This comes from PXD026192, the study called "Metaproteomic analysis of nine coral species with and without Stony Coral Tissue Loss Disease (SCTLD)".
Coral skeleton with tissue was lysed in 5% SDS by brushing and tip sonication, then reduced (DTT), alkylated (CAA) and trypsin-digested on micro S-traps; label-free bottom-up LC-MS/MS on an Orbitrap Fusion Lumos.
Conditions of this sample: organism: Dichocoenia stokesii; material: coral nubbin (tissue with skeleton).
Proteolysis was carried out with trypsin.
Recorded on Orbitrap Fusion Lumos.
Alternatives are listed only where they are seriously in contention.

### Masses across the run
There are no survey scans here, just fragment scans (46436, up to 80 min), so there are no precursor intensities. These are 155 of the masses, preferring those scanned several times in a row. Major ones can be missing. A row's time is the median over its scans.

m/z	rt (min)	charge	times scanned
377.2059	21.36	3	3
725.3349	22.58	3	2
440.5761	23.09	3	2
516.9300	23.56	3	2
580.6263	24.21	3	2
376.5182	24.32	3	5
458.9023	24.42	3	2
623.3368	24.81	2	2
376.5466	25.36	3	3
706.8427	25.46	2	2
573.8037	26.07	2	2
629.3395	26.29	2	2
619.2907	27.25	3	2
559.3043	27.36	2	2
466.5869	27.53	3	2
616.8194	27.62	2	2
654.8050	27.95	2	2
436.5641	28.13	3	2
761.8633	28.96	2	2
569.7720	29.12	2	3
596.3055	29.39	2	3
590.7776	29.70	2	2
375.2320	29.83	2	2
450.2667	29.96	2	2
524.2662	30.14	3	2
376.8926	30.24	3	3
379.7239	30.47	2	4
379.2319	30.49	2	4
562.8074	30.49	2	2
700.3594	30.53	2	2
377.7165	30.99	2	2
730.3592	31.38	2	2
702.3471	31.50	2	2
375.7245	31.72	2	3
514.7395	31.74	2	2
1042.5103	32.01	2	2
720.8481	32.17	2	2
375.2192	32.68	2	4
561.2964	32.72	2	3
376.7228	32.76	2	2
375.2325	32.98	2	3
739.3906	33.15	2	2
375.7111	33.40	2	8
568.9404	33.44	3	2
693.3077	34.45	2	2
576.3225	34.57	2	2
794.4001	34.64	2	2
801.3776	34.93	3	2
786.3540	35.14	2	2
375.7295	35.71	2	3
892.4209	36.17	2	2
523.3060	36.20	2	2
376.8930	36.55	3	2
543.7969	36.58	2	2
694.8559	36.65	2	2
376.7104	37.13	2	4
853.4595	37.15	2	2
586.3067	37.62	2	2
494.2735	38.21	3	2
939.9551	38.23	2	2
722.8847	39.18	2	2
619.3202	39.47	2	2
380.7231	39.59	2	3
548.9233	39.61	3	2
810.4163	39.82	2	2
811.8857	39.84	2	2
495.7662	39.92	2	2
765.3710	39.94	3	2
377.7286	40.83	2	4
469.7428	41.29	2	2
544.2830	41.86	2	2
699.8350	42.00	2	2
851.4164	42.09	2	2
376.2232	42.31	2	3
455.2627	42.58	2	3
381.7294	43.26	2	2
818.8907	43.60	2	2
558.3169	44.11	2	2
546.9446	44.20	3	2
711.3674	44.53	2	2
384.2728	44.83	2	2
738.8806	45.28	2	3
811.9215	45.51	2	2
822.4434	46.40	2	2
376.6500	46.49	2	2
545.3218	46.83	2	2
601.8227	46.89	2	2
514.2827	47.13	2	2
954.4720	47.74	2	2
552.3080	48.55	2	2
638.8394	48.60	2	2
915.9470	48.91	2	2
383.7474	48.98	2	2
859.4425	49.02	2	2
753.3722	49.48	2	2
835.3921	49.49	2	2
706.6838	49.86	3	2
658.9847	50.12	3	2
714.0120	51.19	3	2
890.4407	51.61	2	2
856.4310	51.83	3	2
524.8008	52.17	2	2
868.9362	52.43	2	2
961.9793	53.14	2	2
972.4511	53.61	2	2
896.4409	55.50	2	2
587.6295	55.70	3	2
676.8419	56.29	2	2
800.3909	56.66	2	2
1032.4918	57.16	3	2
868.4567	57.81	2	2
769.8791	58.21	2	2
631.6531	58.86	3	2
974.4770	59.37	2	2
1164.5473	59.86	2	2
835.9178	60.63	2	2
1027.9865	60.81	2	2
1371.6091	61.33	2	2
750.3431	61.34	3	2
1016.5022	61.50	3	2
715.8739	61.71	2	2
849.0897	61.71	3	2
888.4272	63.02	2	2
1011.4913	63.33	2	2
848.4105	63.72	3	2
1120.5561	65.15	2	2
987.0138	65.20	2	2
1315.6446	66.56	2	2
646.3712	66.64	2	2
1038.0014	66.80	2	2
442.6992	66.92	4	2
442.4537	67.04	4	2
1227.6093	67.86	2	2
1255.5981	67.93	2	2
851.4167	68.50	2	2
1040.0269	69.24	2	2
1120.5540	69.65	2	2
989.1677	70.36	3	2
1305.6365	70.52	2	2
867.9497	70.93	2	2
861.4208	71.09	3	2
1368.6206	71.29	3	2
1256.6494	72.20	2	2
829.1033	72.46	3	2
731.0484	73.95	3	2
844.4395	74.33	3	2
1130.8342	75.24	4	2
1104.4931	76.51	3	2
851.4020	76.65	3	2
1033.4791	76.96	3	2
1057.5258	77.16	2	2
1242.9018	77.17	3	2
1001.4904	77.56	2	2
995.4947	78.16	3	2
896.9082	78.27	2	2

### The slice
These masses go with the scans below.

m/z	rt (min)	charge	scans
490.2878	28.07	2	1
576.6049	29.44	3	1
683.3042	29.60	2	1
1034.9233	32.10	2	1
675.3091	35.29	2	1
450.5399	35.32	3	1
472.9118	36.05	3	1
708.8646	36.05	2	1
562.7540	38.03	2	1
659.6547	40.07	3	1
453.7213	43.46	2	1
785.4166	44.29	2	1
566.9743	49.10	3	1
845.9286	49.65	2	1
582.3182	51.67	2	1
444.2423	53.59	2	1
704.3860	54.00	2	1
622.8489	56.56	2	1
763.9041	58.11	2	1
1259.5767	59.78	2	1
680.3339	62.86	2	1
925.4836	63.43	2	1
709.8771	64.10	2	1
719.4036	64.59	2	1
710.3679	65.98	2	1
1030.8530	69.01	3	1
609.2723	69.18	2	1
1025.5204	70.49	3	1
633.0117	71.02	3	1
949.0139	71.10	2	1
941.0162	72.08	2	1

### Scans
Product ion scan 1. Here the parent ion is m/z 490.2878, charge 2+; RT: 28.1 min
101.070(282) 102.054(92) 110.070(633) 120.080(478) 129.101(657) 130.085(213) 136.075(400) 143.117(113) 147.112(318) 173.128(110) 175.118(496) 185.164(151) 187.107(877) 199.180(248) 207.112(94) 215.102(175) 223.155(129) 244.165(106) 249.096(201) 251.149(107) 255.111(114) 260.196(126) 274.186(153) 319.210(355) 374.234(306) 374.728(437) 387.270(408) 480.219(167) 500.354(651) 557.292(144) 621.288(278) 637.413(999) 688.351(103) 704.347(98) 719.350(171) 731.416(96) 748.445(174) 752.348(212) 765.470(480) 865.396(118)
Best match: DVQHIIVR, probability 0.50 / DVQHLIVR, probability 0.50
Ions assigned for the first candidate: y1 at 175.12 | y2 at 274.19 | y3 at 387.27 | y4 at 500.35 | y5 at 637.41 | y5++ at 319.21 | y6 at 765.47 | b2 at 215.10 | b4 at 480.22 | y6-NH3 at 748.45 | y6-NH3++ at 374.73 | a2 at 187.11 | int HI-CO at 223.16 | int HI at 251.15 | Q immonium at 101.07 | H immonium at 110.07

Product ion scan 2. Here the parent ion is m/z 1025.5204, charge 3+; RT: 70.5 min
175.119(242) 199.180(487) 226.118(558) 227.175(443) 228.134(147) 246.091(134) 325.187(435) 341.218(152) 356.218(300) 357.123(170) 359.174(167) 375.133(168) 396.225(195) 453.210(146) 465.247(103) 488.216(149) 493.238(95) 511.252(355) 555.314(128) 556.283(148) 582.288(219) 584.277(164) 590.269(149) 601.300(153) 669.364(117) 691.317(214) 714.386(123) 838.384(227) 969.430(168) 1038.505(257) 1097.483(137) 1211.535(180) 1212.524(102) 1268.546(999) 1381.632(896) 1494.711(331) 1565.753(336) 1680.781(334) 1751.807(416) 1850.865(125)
Best match: LLEMNLLTAPQVADAILGNQMFTHYDR, probability 0.99
Ions assigned: y1 at 175.12 | y3 at 453.21 | y4 at 590.27 | y5 at 691.32 | y6 at 838.38 | y7 at 969.43 | y8 at 1097.48 | y9 at 1211.54 | y10 at 1268.55 | y11 at 1381.63 | y12 at 1494.71 | y13 at 1565.75 | y14 at 1680.78 | y15 at 1751.81 | y16 at 1850.87 | y18++ at 1038.51 | b2 at 227.18 | b3 at 356.22 | b5 at 601.30 | b6 at 714.39 | b5-NH3 at 584.28 | a2 at 199.18 | int PQ at 226.12 | int NL at 228.13 | int MN at 246.09 | int PQV at 325.19 | int NLL at 341.22 | int EMN-H2O at 357.12 | int MNL at 359.17 | int EMN at 375.13 | int APQV at 396.23 | int LEMN at 488.22 | int PQVAD at 511.25 | int PQVADA at 582.29

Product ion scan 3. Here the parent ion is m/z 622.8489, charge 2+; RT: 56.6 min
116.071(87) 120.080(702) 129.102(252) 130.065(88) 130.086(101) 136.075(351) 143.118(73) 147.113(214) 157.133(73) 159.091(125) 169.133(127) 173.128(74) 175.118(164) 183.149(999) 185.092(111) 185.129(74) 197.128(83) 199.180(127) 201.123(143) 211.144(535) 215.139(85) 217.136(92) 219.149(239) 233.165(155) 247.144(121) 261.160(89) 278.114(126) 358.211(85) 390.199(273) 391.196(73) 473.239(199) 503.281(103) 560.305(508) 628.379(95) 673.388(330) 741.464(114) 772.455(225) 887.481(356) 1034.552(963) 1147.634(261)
Best match: PLFDVIGLGGEK, probability 0.99
Ions assigned: y1 at 147.11 | y4 at 390.20 | y5 at 503.28 | y6 at 560.31 | y7 at 673.39 | y8 at 772.46 | y9 at 887.48 | y10 at 1034.55 | y11 at 1147.63 | b2 at 211.14 | b3 at 358.21 | b4 at 473.24 | y1-H2O at 129.10 | y1-NH3 at 130.09 | a2 at 183.15 | int LF-CO at 233.17 | int LF at 261.16 | F immonium at 120.08

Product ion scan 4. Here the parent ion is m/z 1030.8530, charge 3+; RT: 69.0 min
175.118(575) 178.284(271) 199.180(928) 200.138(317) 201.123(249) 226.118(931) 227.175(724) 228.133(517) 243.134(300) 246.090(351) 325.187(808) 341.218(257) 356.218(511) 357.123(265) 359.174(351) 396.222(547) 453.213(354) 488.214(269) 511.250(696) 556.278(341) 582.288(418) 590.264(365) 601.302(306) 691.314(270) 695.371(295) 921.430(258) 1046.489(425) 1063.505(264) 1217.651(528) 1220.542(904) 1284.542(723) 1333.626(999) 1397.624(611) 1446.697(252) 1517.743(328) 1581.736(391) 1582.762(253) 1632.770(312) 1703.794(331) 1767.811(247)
Relative to scan 2, the neutral mass is about 16.00 Da heavier. The peaks in common include that scan's b2, b3, b5, y1, y3, y4 and y5. Moved by the same mass, divided by the ion's charge: that scan's y10 to 1284.54, y11 to 1397.62, y13 to 1581.74, y15 to 1767.81, y18++ to 1046.49.
Best match: LLEMNLLTAPQVADAILGNQM(ox)FTHYDR, probability 0.90
Ions assigned: y1 at 175.12 | y3 at 453.21 | y4 at 590.26 | y5 at 691.31 | y10 at 1284.54 | y11 at 1397.62 | y13 at 1581.74 | y15 at 1767.81 | y18++ at 1046.49 | b2 at 227.18 | b3 at 356.22 | b5 at 601.30 | y10-CH4SO at 1220.54 | y11-CH4SO at 1333.63 | y13-CH4SO at 1517.74 | y14-CH4SO at 1632.77 | a2 at 199.18 | int PQV at 325.19 | int NLL at 341.22 | int MNL at 359.17 | int APQV at 396.22 | int LEMN at 488.21 | int PQVAD at 511.25 | int PQVADA at 582.29

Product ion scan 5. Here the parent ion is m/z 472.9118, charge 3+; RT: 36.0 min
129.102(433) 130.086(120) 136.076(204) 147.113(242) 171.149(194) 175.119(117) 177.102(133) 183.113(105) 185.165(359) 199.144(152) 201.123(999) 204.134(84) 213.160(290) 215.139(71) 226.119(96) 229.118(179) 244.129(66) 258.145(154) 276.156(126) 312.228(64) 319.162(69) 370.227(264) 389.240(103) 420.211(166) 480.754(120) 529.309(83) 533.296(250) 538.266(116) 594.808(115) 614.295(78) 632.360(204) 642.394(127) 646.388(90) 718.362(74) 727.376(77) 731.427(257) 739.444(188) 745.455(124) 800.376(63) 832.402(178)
Best match: DLLDKNDDVIEK, probability 0.99
Ions assigned: y1 at 147.11 | y2 at 276.16 | y3 at 389.24 | y6 at 718.36 | y7 at 832.40 | y8++ at 480.75 | y9++ at 538.27 | y10++ at 594.81 | b2 at 229.12 | y1-H2O at 129.10 | y1-NH3 at 130.09 | y2-H2O at 258.15 | a2 at 201.12

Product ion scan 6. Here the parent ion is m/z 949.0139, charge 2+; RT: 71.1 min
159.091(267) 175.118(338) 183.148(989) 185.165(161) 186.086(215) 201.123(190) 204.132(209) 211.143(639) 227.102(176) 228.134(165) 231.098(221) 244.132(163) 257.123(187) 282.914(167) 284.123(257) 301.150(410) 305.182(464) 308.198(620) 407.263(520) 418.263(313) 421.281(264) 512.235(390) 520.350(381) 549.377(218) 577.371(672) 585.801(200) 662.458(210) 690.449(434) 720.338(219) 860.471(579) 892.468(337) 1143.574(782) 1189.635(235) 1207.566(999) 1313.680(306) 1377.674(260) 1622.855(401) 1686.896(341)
Best match: LPPLVGLPDALDM(ox)MLTGK, probability 0.70 / LPPLVGLPDALDMM(ox)LTGK, probability 0.30
Ions assigned for the first candidate: y2 at 204.13 | y3 at 305.18 | y4 at 418.26 | y11 at 1207.57 | y13 at 1377.67 | y16 at 1686.90 | y17++ at 892.47 | b2 at 211.14 | b3 at 308.20 | b4 at 421.28 | b5 at 520.35 | b6 at 577.37 | b7 at 690.45 | y11-CH4SO at 1143.57 | y13-CH4SO at 1313.68 | y17-CH4SO++ at 860.47 | a2 at 183.15 | a6 at 549.38 | a7 at 662.46 | int PDA at 284.12 | int PPLV at 407.26 | int PDALD at 512.24

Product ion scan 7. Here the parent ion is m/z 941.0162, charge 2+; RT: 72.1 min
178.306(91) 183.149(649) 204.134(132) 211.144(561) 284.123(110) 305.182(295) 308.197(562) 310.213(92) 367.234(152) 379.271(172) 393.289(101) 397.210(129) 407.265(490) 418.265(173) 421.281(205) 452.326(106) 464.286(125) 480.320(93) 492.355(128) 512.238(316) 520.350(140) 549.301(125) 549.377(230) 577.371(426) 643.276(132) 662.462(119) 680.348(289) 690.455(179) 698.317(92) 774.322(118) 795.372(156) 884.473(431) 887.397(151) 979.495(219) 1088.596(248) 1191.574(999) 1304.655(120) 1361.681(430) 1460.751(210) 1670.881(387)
Best match: LPPLVGLPDALDMMLTGK, probability 0.99
Ions assigned: y2 at 204.13 | y3 at 305.18 | y4 at 418.27 | y5 at 549.30 | y6 at 680.35 | y7 at 795.37 | y9 at 979.50 | y11 at 1191.57 | y12 at 1304.66 | y13 at 1361.68 | y14 at 1460.75 | y16 at 1670.88 | y17++ at 884.47 | b2 at 211.14 | b3 at 308.20 | b4 at 421.28 | b5 at 520.35 | b6 at 577.37 | b7 at 690.46 | a2 at 183.15 | a5 at 492.36 | a6 at 549.38 | a7 at 662.46 | int PDA at 284.12 | int PLV at 310.21 | int PLVG at 367.23 | int LPDA at 397.21 | int PPLV at 407.27 | int PPLVG at 464.29 | int PLVGL at 480.32 | int PDALD at 512.24 | int PDALDM at 643.28

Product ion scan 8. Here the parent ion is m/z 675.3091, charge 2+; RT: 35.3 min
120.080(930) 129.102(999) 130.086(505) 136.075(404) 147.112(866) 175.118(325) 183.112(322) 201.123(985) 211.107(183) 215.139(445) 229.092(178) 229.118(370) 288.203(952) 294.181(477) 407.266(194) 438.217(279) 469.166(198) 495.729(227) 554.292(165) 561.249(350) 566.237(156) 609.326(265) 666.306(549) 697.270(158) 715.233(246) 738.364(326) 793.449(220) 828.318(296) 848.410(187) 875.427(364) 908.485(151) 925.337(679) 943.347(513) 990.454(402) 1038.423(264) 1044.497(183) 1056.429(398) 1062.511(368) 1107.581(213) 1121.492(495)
Best match: EVMDHESDLFK, probability 0.99
Ions assigned: y1 at 147.11 | y2 at 294.18 | y3 at 407.27 | y5 at 609.33 | y6 at 738.36 | y7 at 875.43 | y7++ at 438.22 | y8 at 990.45 | y8++ at 495.73 | y9 at 1121.49 | y9++ at 561.25 | b2 at 229.12 | b7 at 828.32 | b8 at 943.35 | b9 at 1056.43 | y1-H2O at 129.10 | y1-NH3 at 130.09 | b2-H2O at 211.11 | b8-H2O at 925.34 | b9-H2O at 1038.42 | a2 at 201.12 | precursor-H2O++ at 666.31 | int DHES at 469.17 | F immonium at 120.08

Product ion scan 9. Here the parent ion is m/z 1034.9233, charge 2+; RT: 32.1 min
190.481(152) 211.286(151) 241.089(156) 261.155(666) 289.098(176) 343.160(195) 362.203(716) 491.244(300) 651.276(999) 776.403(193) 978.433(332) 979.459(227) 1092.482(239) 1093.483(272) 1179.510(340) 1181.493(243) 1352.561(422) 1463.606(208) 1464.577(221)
Best match: GGIDSC(cam)QGDSGGPMVC(cam)ETGGK, probability 0.90
Ions assigned: y3 at 261.16 | y4 at 362.20 | y5 at 491.24 | y6 at 651.28 | y9 at 978.43 | y11 at 1092.48 | y12 at 1179.51 | b4 at 343.16 | int C(cam)Q at 289.10 | y11 iso1 at 1093.48

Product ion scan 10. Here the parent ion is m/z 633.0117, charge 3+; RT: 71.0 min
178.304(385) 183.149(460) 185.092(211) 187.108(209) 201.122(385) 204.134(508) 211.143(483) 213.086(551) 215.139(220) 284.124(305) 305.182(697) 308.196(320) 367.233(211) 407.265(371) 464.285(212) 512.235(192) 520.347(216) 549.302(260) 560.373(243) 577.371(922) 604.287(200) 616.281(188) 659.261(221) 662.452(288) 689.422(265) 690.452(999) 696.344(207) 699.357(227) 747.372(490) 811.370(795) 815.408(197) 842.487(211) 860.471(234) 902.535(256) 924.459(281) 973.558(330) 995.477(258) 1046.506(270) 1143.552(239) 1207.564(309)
Against scan 7, the neutral mass is about 16.00 Da heavier. The peaks in common include that scan's b2, b3, b5, b6, b7, y2, y3 and y5. Shifted by that mass: that scan's y6 to 696.34, y7 to 811.37, y9 to 995.48, y11 to 1207.56.
Best match: LPPLVGLPDALDM(ox)MLTGK, probability 0.90 / LPPLVGLPDALDMM(ox)LTGK, probability 0.05
Ions assigned for the first candidate: y2 at 204.13 | y3 at 305.18 | y5 at 549.30 | y6 at 696.34 | y7 at 811.37 | y8 at 924.46 | y9 at 995.48 | y11 at 1207.56 | y11++ at 604.29 | b2 at 211.14 | b3 at 308.20 | b5 at 520.35 | b6 at 577.37 | b7 at 690.45 | b9 at 902.54 | b10 at 973.56 | y2-NH3 at 187.11 | y4-NH3++ at 201.12 | y7-CH4SO at 747.37 | a2 at 183.15 | int PD-CO at 185.09 | int PD at 213.09 | int LT at 215.14 | int PDA at 284.12 | int PLVG at 367.23 | int PPLV at 407.27 | int PPLVG at 464.29 | int PDALD at 512.24

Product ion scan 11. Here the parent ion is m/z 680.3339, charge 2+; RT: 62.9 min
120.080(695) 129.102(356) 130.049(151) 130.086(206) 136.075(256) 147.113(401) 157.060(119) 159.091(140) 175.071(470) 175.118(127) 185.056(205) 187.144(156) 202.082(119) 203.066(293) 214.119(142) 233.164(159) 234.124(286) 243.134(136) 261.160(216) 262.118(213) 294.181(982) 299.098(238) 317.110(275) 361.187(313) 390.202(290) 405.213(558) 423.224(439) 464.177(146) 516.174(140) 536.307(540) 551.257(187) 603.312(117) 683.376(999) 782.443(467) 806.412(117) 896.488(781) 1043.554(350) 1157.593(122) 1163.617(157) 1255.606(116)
Best match: DSNFNVFLEFK, probability 0.99
Ions assigned: y1 at 147.11 | y2 at 294.18 | y3 at 423.22 | y4 at 536.31 | y5 at 683.38 | y6 at 782.44 | y7 at 896.49 | y8 at 1043.55 | y9 at 1157.59 | b2 at 203.07 | b3 at 317.11 | b4 at 464.18 | y1-H2O at 129.10 | y1-NH3 at 130.09 | y3-H2O at 405.21 | b2-H2O at 185.06 | b3-H2O at 299.10 | a2 at 175.07 | int SN at 202.08 | int NV at 214.12 | int FL-CO at 233.16 | int NF-CO at 234.12 | int LE at 243.13 | int FL at 261.16 | int NF at 262.12 | int FNV at 361.19 | int FLE at 390.20 | F immonium at 120.08

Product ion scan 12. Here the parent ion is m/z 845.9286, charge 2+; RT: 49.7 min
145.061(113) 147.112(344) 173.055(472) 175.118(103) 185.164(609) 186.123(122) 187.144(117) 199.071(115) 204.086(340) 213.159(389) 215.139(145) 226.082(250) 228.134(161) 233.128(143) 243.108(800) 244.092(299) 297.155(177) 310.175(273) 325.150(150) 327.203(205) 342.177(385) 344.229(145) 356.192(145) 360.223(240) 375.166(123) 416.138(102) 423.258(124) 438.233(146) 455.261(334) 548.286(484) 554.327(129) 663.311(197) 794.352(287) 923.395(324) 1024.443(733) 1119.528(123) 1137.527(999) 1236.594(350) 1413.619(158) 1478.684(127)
Best match: VINQVLTEMDGMNVK, probability 0.99
Ions assigned: y1 at 147.11 | y3 at 360.22 | y5 at 548.29 | y6 at 663.31 | y7 at 794.35 | y8 at 923.40 | y9 at 1024.44 | y10 at 1137.53 | y11 at 1236.59 | y13 at 1478.68 | b2 at 213.16 | b3 at 327.20 | b4 at 455.26 | b5 at 554.33 | b3-NH3 at 310.18 | b4-NH3 at 438.23 | a2 at 185.16 | int DG-CO at 145.06 | int DG at 173.06 | int LT-CO at 187.14 | int LT at 215.14 | int IN at 228.13 | int NQ at 243.11 | int NQV at 342.18 | int INQ at 356.19

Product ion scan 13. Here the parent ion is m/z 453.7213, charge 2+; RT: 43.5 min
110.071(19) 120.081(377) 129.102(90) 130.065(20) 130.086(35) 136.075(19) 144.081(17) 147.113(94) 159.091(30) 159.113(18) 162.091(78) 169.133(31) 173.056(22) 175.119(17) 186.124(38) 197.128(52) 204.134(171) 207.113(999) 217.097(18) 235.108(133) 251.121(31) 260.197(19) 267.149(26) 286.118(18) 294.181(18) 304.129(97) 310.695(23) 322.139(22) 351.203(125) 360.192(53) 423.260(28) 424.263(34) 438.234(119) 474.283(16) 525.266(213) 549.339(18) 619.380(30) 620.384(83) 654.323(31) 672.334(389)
Best match: FSFSYQK, probability 0.70 / none of these, probability 0.30
Ions assigned: y1 at 147.11 | y3 at 438.23 | y4 at 525.27 | y5 at 672.33 | b2 at 235.11 | y1-H2O at 129.10 | y1-NH3 at 130.09 | y5-H2O at 654.32 | b2-H2O at 217.10 | a2 at 207.11 | int SFS-H2O at 304.13 | int SFS at 322.14 | F immonium at 120.08 | Y immonium at 136.08

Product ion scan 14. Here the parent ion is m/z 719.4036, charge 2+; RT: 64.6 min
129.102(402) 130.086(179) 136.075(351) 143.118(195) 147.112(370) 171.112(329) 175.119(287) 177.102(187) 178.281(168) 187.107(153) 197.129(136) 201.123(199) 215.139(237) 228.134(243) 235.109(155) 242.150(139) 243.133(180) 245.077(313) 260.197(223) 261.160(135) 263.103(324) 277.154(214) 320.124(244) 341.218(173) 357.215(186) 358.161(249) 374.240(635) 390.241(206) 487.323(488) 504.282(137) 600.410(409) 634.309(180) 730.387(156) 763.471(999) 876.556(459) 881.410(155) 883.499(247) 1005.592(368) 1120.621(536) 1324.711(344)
Best match: LGFDEIYLINLK, probability 0.99
Ions assigned: y1 at 147.11 | y2 at 260.20 | y3 at 374.24 | y4 at 487.32 | y5 at 600.41 | y6 at 763.47 | y7 at 876.56 | y8 at 1005.59 | y9 at 1120.62 | y11 at 1324.71 | b2 at 171.11 | y1-H2O at 129.10 | y1-NH3 at 130.09 | y3-NH3 at 357.22 | a2 at 143.12 | int EI-CO at 215.14 | int IN at 228.13 | int FD-CO at 235.11 | int EI at 243.13 | int DE at 245.08 | int FD at 263.10 | int IY at 277.15 | int GFD at 320.12 | int LIN at 341.22 | int DEI at 358.16 | int IYL at 390.24 | int YLIN at 504.28 | Y immonium at 136.08

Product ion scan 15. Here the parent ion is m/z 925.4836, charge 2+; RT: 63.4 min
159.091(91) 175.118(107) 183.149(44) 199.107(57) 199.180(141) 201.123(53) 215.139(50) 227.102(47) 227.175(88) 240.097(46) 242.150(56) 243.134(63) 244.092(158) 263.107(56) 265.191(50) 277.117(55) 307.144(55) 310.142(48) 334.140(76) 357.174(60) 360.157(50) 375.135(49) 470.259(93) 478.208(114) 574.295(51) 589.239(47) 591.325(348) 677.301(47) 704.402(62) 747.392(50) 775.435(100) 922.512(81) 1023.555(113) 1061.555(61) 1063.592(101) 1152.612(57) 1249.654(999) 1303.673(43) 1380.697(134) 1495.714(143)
Best match: LLQDMPETFAIPTAFR, probability 0.99
Ions assigned: y1 at 175.12 | y5 at 591.33 | y6 at 704.40 | y7 at 775.44 | y8 at 922.51 | y9 at 1023.56 | y10 at 1152.61 | y11 at 1249.65 | y12 at 1380.70 | y13 at 1495.71 | b2 at 227.18 | b4 at 470.26 | y5-NH3 at 574.30 | a2 at 199.18 | int PT at 199.11 | int PE at 227.10 | int LQ at 242.15 | int QD at 244.09 | int LQD at 357.17 | int QDM at 375.14

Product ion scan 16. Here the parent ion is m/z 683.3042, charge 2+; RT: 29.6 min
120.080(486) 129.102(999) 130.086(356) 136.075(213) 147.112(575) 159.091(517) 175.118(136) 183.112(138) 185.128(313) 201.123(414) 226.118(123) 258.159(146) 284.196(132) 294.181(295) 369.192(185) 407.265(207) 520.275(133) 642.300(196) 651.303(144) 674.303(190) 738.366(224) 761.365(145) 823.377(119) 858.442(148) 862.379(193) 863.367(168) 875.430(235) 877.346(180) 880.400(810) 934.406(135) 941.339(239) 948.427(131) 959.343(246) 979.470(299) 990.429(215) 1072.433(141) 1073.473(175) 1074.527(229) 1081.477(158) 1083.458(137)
Compared with scan 8, the neutral mass is about 15.99 Da heavier. Shared peaks include scan 8's y1, y2, y3, y6 and y7. Moved by the same mass: that scan's b8 to 959.34, b9 to 1072.43.
Best match: EVM(ox)DHESDLFK, probability 0.99
Ions assigned: y1 at 147.11 | y2 at 294.18 | y3 at 407.27 | y6 at 738.37 | y7 at 875.43 | b8 at 959.34 | b9 at 1072.43 | y1-H2O at 129.10 | y1-NH3 at 130.09 | b8-H2O at 941.34 | a2 at 201.12 | precursor-CH4SO++ at 651.30 | precursor-H2O++ at 674.30 | F immonium at 120.08

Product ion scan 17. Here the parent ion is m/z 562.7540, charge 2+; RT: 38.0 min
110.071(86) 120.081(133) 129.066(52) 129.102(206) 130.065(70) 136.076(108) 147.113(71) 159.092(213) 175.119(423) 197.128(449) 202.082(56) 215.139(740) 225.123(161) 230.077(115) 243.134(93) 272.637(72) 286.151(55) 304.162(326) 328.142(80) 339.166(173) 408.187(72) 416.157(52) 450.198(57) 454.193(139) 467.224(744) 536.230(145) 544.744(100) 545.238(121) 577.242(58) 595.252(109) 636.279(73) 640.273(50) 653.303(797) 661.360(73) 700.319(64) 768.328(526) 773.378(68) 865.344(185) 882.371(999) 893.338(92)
Best match: ELNDWYER, probability 0.99
Ions assigned: y1 at 175.12 | y2 at 304.16 | y3 at 467.22 | y4 at 653.30 | y5 at 768.33 | y6 at 882.37 | b2 at 243.13 | y2-H2O at 286.15 | y3-NH3 at 450.20 | y4-NH3 at 636.28 | y6-NH3 at 865.34 | b2-H2O at 225.12 | b3-H2O at 339.17 | b4-H2O at 454.19 | b5-H2O at 640.27 | a2 at 215.14 | int ND-CO at 202.08 | int ND at 230.08 | int NDW at 416.16 | Y immonium at 136.08 | W immonium at 159.09

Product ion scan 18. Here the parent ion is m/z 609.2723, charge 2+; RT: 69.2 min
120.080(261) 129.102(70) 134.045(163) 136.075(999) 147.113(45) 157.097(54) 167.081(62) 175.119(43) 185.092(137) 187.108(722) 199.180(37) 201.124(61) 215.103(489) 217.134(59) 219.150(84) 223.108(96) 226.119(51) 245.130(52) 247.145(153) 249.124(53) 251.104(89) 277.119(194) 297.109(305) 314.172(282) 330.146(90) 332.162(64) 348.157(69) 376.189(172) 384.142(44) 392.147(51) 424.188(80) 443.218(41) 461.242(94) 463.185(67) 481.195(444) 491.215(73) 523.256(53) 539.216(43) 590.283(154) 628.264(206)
Best match: DVVFEFPSYD, probability 0.99
Ions assigned: y1 at 134.05 | y2 at 297.11 | y3 at 384.14 | y4 at 481.20 | y5 at 628.26 | b2 at 215.10 | b3 at 314.17 | b4 at 461.24 | b5 at 590.28 | y4-H2O at 463.19 | a2 at 187.11 | int PS-CO at 157.10 | int PS-H2O at 167.08 | int PS at 185.09 | int FP-CO at 217.13 | int VF-CO at 219.15 | int SY-CO at 223.11 | int FP at 245.13 | int VF at 247.15 | int FE-CO at 249.12 | int SY at 251.10 | int FE at 277.12 | int PSY-H2O at 330.15 | int FPS at 332.16 | int PSY at 348.16 | int VFE at 376.19 | int FEF at 424.19 | int VFEF at 523.26 | F immonium at 120.08 | Y immonium at 136.08

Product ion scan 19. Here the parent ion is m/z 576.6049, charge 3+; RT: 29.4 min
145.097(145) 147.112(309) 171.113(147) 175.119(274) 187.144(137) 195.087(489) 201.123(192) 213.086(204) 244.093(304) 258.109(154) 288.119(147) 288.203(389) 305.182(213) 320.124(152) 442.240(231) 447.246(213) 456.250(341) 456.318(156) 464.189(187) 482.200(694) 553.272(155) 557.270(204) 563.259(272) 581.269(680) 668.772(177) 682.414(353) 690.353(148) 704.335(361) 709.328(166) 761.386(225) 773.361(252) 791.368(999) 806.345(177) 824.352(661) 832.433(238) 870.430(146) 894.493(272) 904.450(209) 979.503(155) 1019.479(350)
Best match: GHTDAVQDLSFDHTGK, probability 0.99
Ions assigned: y1 at 147.11 | y3 at 305.18 | y4 at 442.24 | y5 at 557.27 | y6 at 704.34 | y7 at 791.37 | y8 at 904.45 | y9 at 1019.48 | b2 at 195.09 | b5 at 482.20 | b6 at 581.27 | b7 at 709.33 | b8 at 824.35 | y7-H2O at 773.36 | b5-H2O at 464.19 | b6-H2O at 563.26 | b8-H2O at 806.35 | a6 at 553.27 | int AV at 171.11 | int LS at 201.12 | int QD at 244.09 | int TDA at 288.12

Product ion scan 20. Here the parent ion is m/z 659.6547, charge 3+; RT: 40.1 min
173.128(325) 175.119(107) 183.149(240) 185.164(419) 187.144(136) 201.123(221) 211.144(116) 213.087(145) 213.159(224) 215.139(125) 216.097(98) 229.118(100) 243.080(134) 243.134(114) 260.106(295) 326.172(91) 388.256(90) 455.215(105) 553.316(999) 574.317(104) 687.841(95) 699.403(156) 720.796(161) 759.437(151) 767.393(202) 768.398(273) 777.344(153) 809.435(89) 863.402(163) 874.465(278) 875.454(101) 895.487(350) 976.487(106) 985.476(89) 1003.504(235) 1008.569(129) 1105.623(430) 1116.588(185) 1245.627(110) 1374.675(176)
Best match: MQETIEELEDGKADLQK, probability 0.99
Ions assigned: y3 at 388.26 | y5 at 574.32 | y7 at 759.44 | y8 at 874.47 | y9 at 1003.50 | y10 at 1116.59 | y11 at 1245.63 | y12 at 1374.68 | y12++ at 687.84 | b2 at 260.11 | b2-NH3 at 243.08

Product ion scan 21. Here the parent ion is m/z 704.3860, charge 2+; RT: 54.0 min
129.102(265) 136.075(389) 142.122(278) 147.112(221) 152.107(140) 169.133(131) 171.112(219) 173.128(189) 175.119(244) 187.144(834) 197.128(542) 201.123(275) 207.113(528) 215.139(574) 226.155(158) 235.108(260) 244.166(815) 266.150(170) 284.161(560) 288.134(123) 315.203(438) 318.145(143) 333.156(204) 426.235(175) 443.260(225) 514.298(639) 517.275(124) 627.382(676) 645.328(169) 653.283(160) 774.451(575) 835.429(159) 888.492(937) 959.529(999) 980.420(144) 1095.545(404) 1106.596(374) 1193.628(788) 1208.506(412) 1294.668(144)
Best match: LTSFANFLAQAPK, probability 0.99
Ions assigned: y1 at 147.11 | y2 at 244.17 | y3 at 315.20 | y4 at 443.26 | y5 at 514.30 | y6 at 627.38 | y7 at 774.45 | y8 at 888.49 | y9 at 959.53 | y10 at 1106.60 | y11 at 1193.63 | y12 at 1294.67 | b2 at 215.14 | y1-H2O at 129.10 | y2-H2O at 226.16 | y4-NH3 at 426.24 | b2-H2O at 197.13 | b3-H2O at 284.16 | a2 at 187.14 | int SF-CO at 207.11 | int SF at 235.11 | int FAN at 333.16

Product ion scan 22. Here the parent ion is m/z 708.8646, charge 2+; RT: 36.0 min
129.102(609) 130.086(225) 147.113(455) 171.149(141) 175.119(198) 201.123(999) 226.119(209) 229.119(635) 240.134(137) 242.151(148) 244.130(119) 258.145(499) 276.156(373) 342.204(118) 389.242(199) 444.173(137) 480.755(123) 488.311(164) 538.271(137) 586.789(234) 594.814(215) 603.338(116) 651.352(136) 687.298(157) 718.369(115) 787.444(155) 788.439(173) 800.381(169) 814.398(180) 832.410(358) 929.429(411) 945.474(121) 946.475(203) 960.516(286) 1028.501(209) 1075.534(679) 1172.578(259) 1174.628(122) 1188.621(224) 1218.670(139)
Same neutral mass as scan 5, in a different charge state and at about the same time. Recurring here: that scan's y1, y2, y3, y6, y7, y8++, y9++ and y10++.
Best match: DLLDKNDDVIEK, probability 0.99
Ions assigned: y1 at 147.11 | y2 at 276.16 | y3 at 389.24 | y4 at 488.31 | y5 at 603.34 | y6 at 718.37 | y7 at 832.41 | y8 at 960.52 | y8++ at 480.76 | y9 at 1075.53 | y9++ at 538.27 | y10 at 1188.62 | y10++ at 594.81 | y11++ at 651.35 | b2 at 229.12 | b3 at 342.20 | b7 at 814.40 | b8 at 929.43 | b9 at 1028.50 | y1-H2O at 129.10 | y1-NH3 at 130.09 | y2-H2O at 258.15 | a2 at 201.12 | int DK at 244.13 | int NDDV at 444.17

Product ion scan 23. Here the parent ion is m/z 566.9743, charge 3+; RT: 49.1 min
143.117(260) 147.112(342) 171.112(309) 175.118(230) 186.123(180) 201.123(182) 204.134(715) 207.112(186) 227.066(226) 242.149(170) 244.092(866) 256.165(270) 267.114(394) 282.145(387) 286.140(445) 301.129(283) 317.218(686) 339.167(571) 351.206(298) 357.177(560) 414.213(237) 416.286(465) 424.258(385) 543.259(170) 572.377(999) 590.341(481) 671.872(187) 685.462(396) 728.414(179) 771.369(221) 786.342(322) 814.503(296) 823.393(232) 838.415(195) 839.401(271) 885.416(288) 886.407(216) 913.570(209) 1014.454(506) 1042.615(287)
Best match: DQIYHEVELGVVIGK, probability 0.99
Ions assigned: y1 at 147.11 | y2 at 204.13 | y3 at 317.22 | y4 at 416.29 | y6 at 572.38 | y7 at 685.46 | y8 at 814.50 | y9 at 913.57 | y10 at 1042.62 | y11++ at 590.34 | y12++ at 671.87 | y13++ at 728.41 | b2 at 244.09 | b3 at 357.18 | b6 at 786.34 | b7 at 885.42 | b8 at 1014.45 | y2-H2O at 186.12 | b2-NH3 at 227.07 | b3-H2O at 339.17 | int LG-CO at 143.12 | int LG at 171.11 | int QI at 242.15 | int GVV at 256.17 | int YH at 301.13 | int IYH at 414.21 | int IYHE at 543.26

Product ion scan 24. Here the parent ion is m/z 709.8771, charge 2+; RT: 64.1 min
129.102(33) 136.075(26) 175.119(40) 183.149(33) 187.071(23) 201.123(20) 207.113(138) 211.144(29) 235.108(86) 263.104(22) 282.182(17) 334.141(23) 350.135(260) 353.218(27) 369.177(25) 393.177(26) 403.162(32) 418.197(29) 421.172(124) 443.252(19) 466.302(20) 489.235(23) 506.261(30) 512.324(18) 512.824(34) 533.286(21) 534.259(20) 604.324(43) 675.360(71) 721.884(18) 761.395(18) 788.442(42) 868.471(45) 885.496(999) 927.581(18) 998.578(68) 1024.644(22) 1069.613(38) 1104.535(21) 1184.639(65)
Best match: SFDALPLAALMNR, probability 0.99
Ions assigned: y1 at 175.12 | y4 at 533.29 | y5 at 604.32 | y6 at 675.36 | y7 at 788.44 | y8 at 885.50 | y8++ at 443.25 | y9 at 998.58 | y10 at 1069.61 | y11 at 1184.64 | b2 at 235.11 | b3 at 350.14 | b4 at 421.17 | b5 at 534.26 | b4-H2O at 403.16 | a2 at 207.11 | a4 at 393.18 | a5 at 506.26 | int LP-CO at 183.15 | int DA at 187.07 | int LP at 211.14 | int FD at 263.10 | int ALP at 282.18 | int FDA at 334.14 | int PLAA at 353.22 | int PLAAL at 466.30

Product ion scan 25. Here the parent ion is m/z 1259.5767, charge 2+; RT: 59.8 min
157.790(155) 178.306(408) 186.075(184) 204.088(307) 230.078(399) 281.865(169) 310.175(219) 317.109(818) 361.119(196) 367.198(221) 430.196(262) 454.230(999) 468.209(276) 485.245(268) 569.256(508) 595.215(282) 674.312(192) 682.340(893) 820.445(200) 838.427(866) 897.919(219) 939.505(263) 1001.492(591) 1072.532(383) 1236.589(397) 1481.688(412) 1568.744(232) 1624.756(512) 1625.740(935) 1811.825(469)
Best match: LSNDMFSVGSGSTYAYGVLDSGYK, probability 0.90
Ions assigned: y2 at 310.18 | y3 at 367.20 | y4 at 454.23 | y5 at 569.26 | y6 at 682.34 | y8 at 838.43 | y9 at 1001.49 | y10 at 1072.53 | y16 at 1624.76 | b4 at 430.20 | int ND at 230.08 | int SND at 317.11 | int NDM at 361.12

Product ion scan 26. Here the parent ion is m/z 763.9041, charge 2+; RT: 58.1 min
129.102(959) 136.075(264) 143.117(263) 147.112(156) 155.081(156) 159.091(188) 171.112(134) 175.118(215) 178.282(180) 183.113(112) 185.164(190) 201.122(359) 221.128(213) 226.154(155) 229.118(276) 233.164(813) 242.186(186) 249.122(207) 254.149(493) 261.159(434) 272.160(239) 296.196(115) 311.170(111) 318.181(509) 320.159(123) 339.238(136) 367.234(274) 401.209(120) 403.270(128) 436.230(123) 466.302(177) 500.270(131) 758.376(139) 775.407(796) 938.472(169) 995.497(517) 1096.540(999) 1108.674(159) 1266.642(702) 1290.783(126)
Best match: FIGITGYPLENFR, probability 0.99
Ions assigned: y1 at 175.12 | y3 at 436.23 | y6 at 775.41 | y7 at 938.47 | y8 at 995.50 | y9 at 1096.54 | y11 at 1266.64 | b2 at 261.16 | b3 at 318.18 | y6-NH3 at 758.38 | a2 at 233.16 | int IG-CO at 143.12 | int IG at 171.11 | int GIT-H2O at 254.15 | int GIT at 272.16 | Y immonium at 136.08

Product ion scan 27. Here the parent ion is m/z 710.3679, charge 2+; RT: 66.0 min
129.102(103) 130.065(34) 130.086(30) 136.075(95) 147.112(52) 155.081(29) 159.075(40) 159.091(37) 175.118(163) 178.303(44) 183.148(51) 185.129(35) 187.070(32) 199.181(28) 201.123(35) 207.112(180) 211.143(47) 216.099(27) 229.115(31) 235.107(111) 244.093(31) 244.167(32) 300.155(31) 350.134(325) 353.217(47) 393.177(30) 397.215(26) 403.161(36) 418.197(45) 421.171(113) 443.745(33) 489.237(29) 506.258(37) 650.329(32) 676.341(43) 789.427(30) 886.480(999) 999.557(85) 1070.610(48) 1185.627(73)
Relative to scan 24, this peptide measures about 0.98 Da heavier. The peaks in common include scan 24's b2, b3, b4 and y1. Shifted by that mass, divided by the ion's charge: that scan's y6 to 676.34, y7 to 789.43, y8++ to 443.75, y10 to 1070.61, y11 to 1185.63.
Best match: SFDALPLAALMN(deam)R, probability 0.95
Ions assigned: y1 at 175.12 | y6 at 676.34 | y7 at 789.43 | y8++ at 443.75 | y10 at 1070.61 | y11 at 1185.63 | b2 at 235.11 | b3 at 350.13 | b4 at 421.17 | b10 at 999.56 | b4-H2O at 403.16 | a2 at 207.11 | a4 at 393.18 | int DA-CO at 159.08 | int LP-CO at 183.15 | int AL at 185.13 | int DA at 187.07 | int LP at 211.14 | int DAL at 300.16 | int PLAA at 353.22

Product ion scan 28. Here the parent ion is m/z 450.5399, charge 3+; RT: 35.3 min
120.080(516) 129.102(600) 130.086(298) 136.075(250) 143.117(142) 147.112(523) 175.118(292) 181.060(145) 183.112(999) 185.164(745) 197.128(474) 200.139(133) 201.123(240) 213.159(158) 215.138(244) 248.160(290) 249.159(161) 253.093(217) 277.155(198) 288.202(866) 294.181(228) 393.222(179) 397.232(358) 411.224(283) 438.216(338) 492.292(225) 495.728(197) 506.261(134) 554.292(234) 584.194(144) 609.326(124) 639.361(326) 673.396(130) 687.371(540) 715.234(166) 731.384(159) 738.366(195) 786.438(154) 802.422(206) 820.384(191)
The same neutral mass as scan 8, in a different charge state and at about the same time. The peaks in common include scan 8's y1, y2, y5, y6, y7++ and y8++.
Best match: EVMDHESDLFK, probability 0.99
Ions assigned: y1 at 147.11 | y2 at 294.18 | y5 at 609.33 | y6 at 738.37 | y7++ at 438.22 | y8++ at 495.73 | y1-H2O at 129.10 | y1-NH3 at 130.09 | y2-NH3 at 277.16 | a2 at 201.12 | F immonium at 120.08

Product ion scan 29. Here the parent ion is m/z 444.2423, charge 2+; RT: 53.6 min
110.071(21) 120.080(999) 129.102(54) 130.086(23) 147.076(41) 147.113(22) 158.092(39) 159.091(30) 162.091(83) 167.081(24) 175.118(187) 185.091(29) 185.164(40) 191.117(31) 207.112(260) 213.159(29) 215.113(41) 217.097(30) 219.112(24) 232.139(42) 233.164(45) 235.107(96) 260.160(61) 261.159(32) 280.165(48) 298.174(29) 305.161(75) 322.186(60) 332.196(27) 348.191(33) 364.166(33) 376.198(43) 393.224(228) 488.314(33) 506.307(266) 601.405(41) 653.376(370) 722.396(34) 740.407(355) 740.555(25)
Best match: not identified

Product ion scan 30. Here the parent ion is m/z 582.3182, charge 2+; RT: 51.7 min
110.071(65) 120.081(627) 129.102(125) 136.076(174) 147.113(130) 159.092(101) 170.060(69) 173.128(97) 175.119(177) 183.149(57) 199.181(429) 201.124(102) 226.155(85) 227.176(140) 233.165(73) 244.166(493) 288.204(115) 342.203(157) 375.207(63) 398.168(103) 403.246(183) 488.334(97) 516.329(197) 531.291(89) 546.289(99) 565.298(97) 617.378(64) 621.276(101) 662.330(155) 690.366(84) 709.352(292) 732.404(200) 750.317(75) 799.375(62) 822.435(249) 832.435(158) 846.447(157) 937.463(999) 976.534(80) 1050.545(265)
Best match: ILDLYEELR, probability 0.70 / ILDIYEELR, probability 0.30
Ions assigned for the first candidate: y1 at 175.12 | y2 at 288.20 | y4 at 546.29 | y5 at 709.35 | y6 at 822.44 | y7 at 937.46 | y8 at 1050.55 | b2 at 227.18 | b3 at 342.20 | a2 at 199.18 | Y immonium at 136.08
Apparently also in the isolation window: RVFITDNFEDMMPK/3 at m/z 581.61, with y1 at 147.11 | y2 at 244.17 | y3 at 375.21 | b3 at 403.25 | b4 at 516.33 | b5 at 617.38 | y5 at 621.28 | b6 at 732.40 | y6 at 750.32 | b7 at 846.45

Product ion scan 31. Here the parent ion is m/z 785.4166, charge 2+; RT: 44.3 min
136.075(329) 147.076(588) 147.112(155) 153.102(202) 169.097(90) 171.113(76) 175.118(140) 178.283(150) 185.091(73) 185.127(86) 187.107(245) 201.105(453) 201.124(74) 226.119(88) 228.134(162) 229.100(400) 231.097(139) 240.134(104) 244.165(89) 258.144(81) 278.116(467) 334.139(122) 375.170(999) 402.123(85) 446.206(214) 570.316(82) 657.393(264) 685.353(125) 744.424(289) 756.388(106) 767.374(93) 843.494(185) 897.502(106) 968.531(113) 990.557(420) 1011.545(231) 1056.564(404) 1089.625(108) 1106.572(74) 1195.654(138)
Best match: LAEKQDVINIAPMQ, probability 0.99
Ions assigned: y1 at 147.08 | y2 at 278.12 | y3 at 375.17 | y4 at 446.21 | b2 at 185.13 | b5 at 570.32 | b6 at 685.35 | b8 at 897.50 | b9 at 1011.55 | b11 at 1195.65

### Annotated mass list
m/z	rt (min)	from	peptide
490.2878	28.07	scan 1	DVQHIIVR (I or L uncertain)
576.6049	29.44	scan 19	GHTDAVQDLSFDHTGK
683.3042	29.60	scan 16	EVM(ox)DHESDLFK
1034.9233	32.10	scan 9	GGIDSC(cam)QGDSGGPMVC(cam)ETGGK
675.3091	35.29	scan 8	EVMDHESDLFK
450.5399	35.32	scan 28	EVMDHESDLFK
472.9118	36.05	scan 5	DLLDKNDDVIEK
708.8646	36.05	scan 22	DLLDKNDDVIEK
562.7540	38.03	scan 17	ELNDWYER
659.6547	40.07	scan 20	MQETIEELEDGKADLQK
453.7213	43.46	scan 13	FSFSYQK (uncertain)
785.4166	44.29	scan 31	LAEKQDVINIAPMQ
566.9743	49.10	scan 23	DQIYHEVELGVVIGK
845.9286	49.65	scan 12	VINQVLTEMDGMNVK
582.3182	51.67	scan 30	ILDLYEELR (I or L uncertain)
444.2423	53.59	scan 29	unlabelled
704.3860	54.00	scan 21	LTSFANFLAQAPK
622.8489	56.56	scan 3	PLFDVIGLGGEK
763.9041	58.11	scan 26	FIGITGYPLENFR
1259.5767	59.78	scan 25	LSNDMFSVGSGSTYAYGVLDSGYK
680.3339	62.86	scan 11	DSNFNVFLEFK
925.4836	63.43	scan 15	LLQDMPETFAIPTAFR
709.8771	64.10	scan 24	SFDALPLAALMNR
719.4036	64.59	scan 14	LGFDEIYLINLK
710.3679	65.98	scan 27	SFDALPLAALMN(deam)R
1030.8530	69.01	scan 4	LLEMNLLTAPQVADAILGNQM(ox)FTHYDR
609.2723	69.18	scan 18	DVVFEFPSYD
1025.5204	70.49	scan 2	LLEMNLLTAPQVADAILGNQMFTHYDR
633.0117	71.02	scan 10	LPPLVGLPDALDM(ox)MLTGK (site uncertain)
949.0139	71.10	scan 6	LPPLVGLPDALDM(ox)MLTGK (site uncertain)
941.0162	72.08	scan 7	LPPLVGLPDALDMMLTGK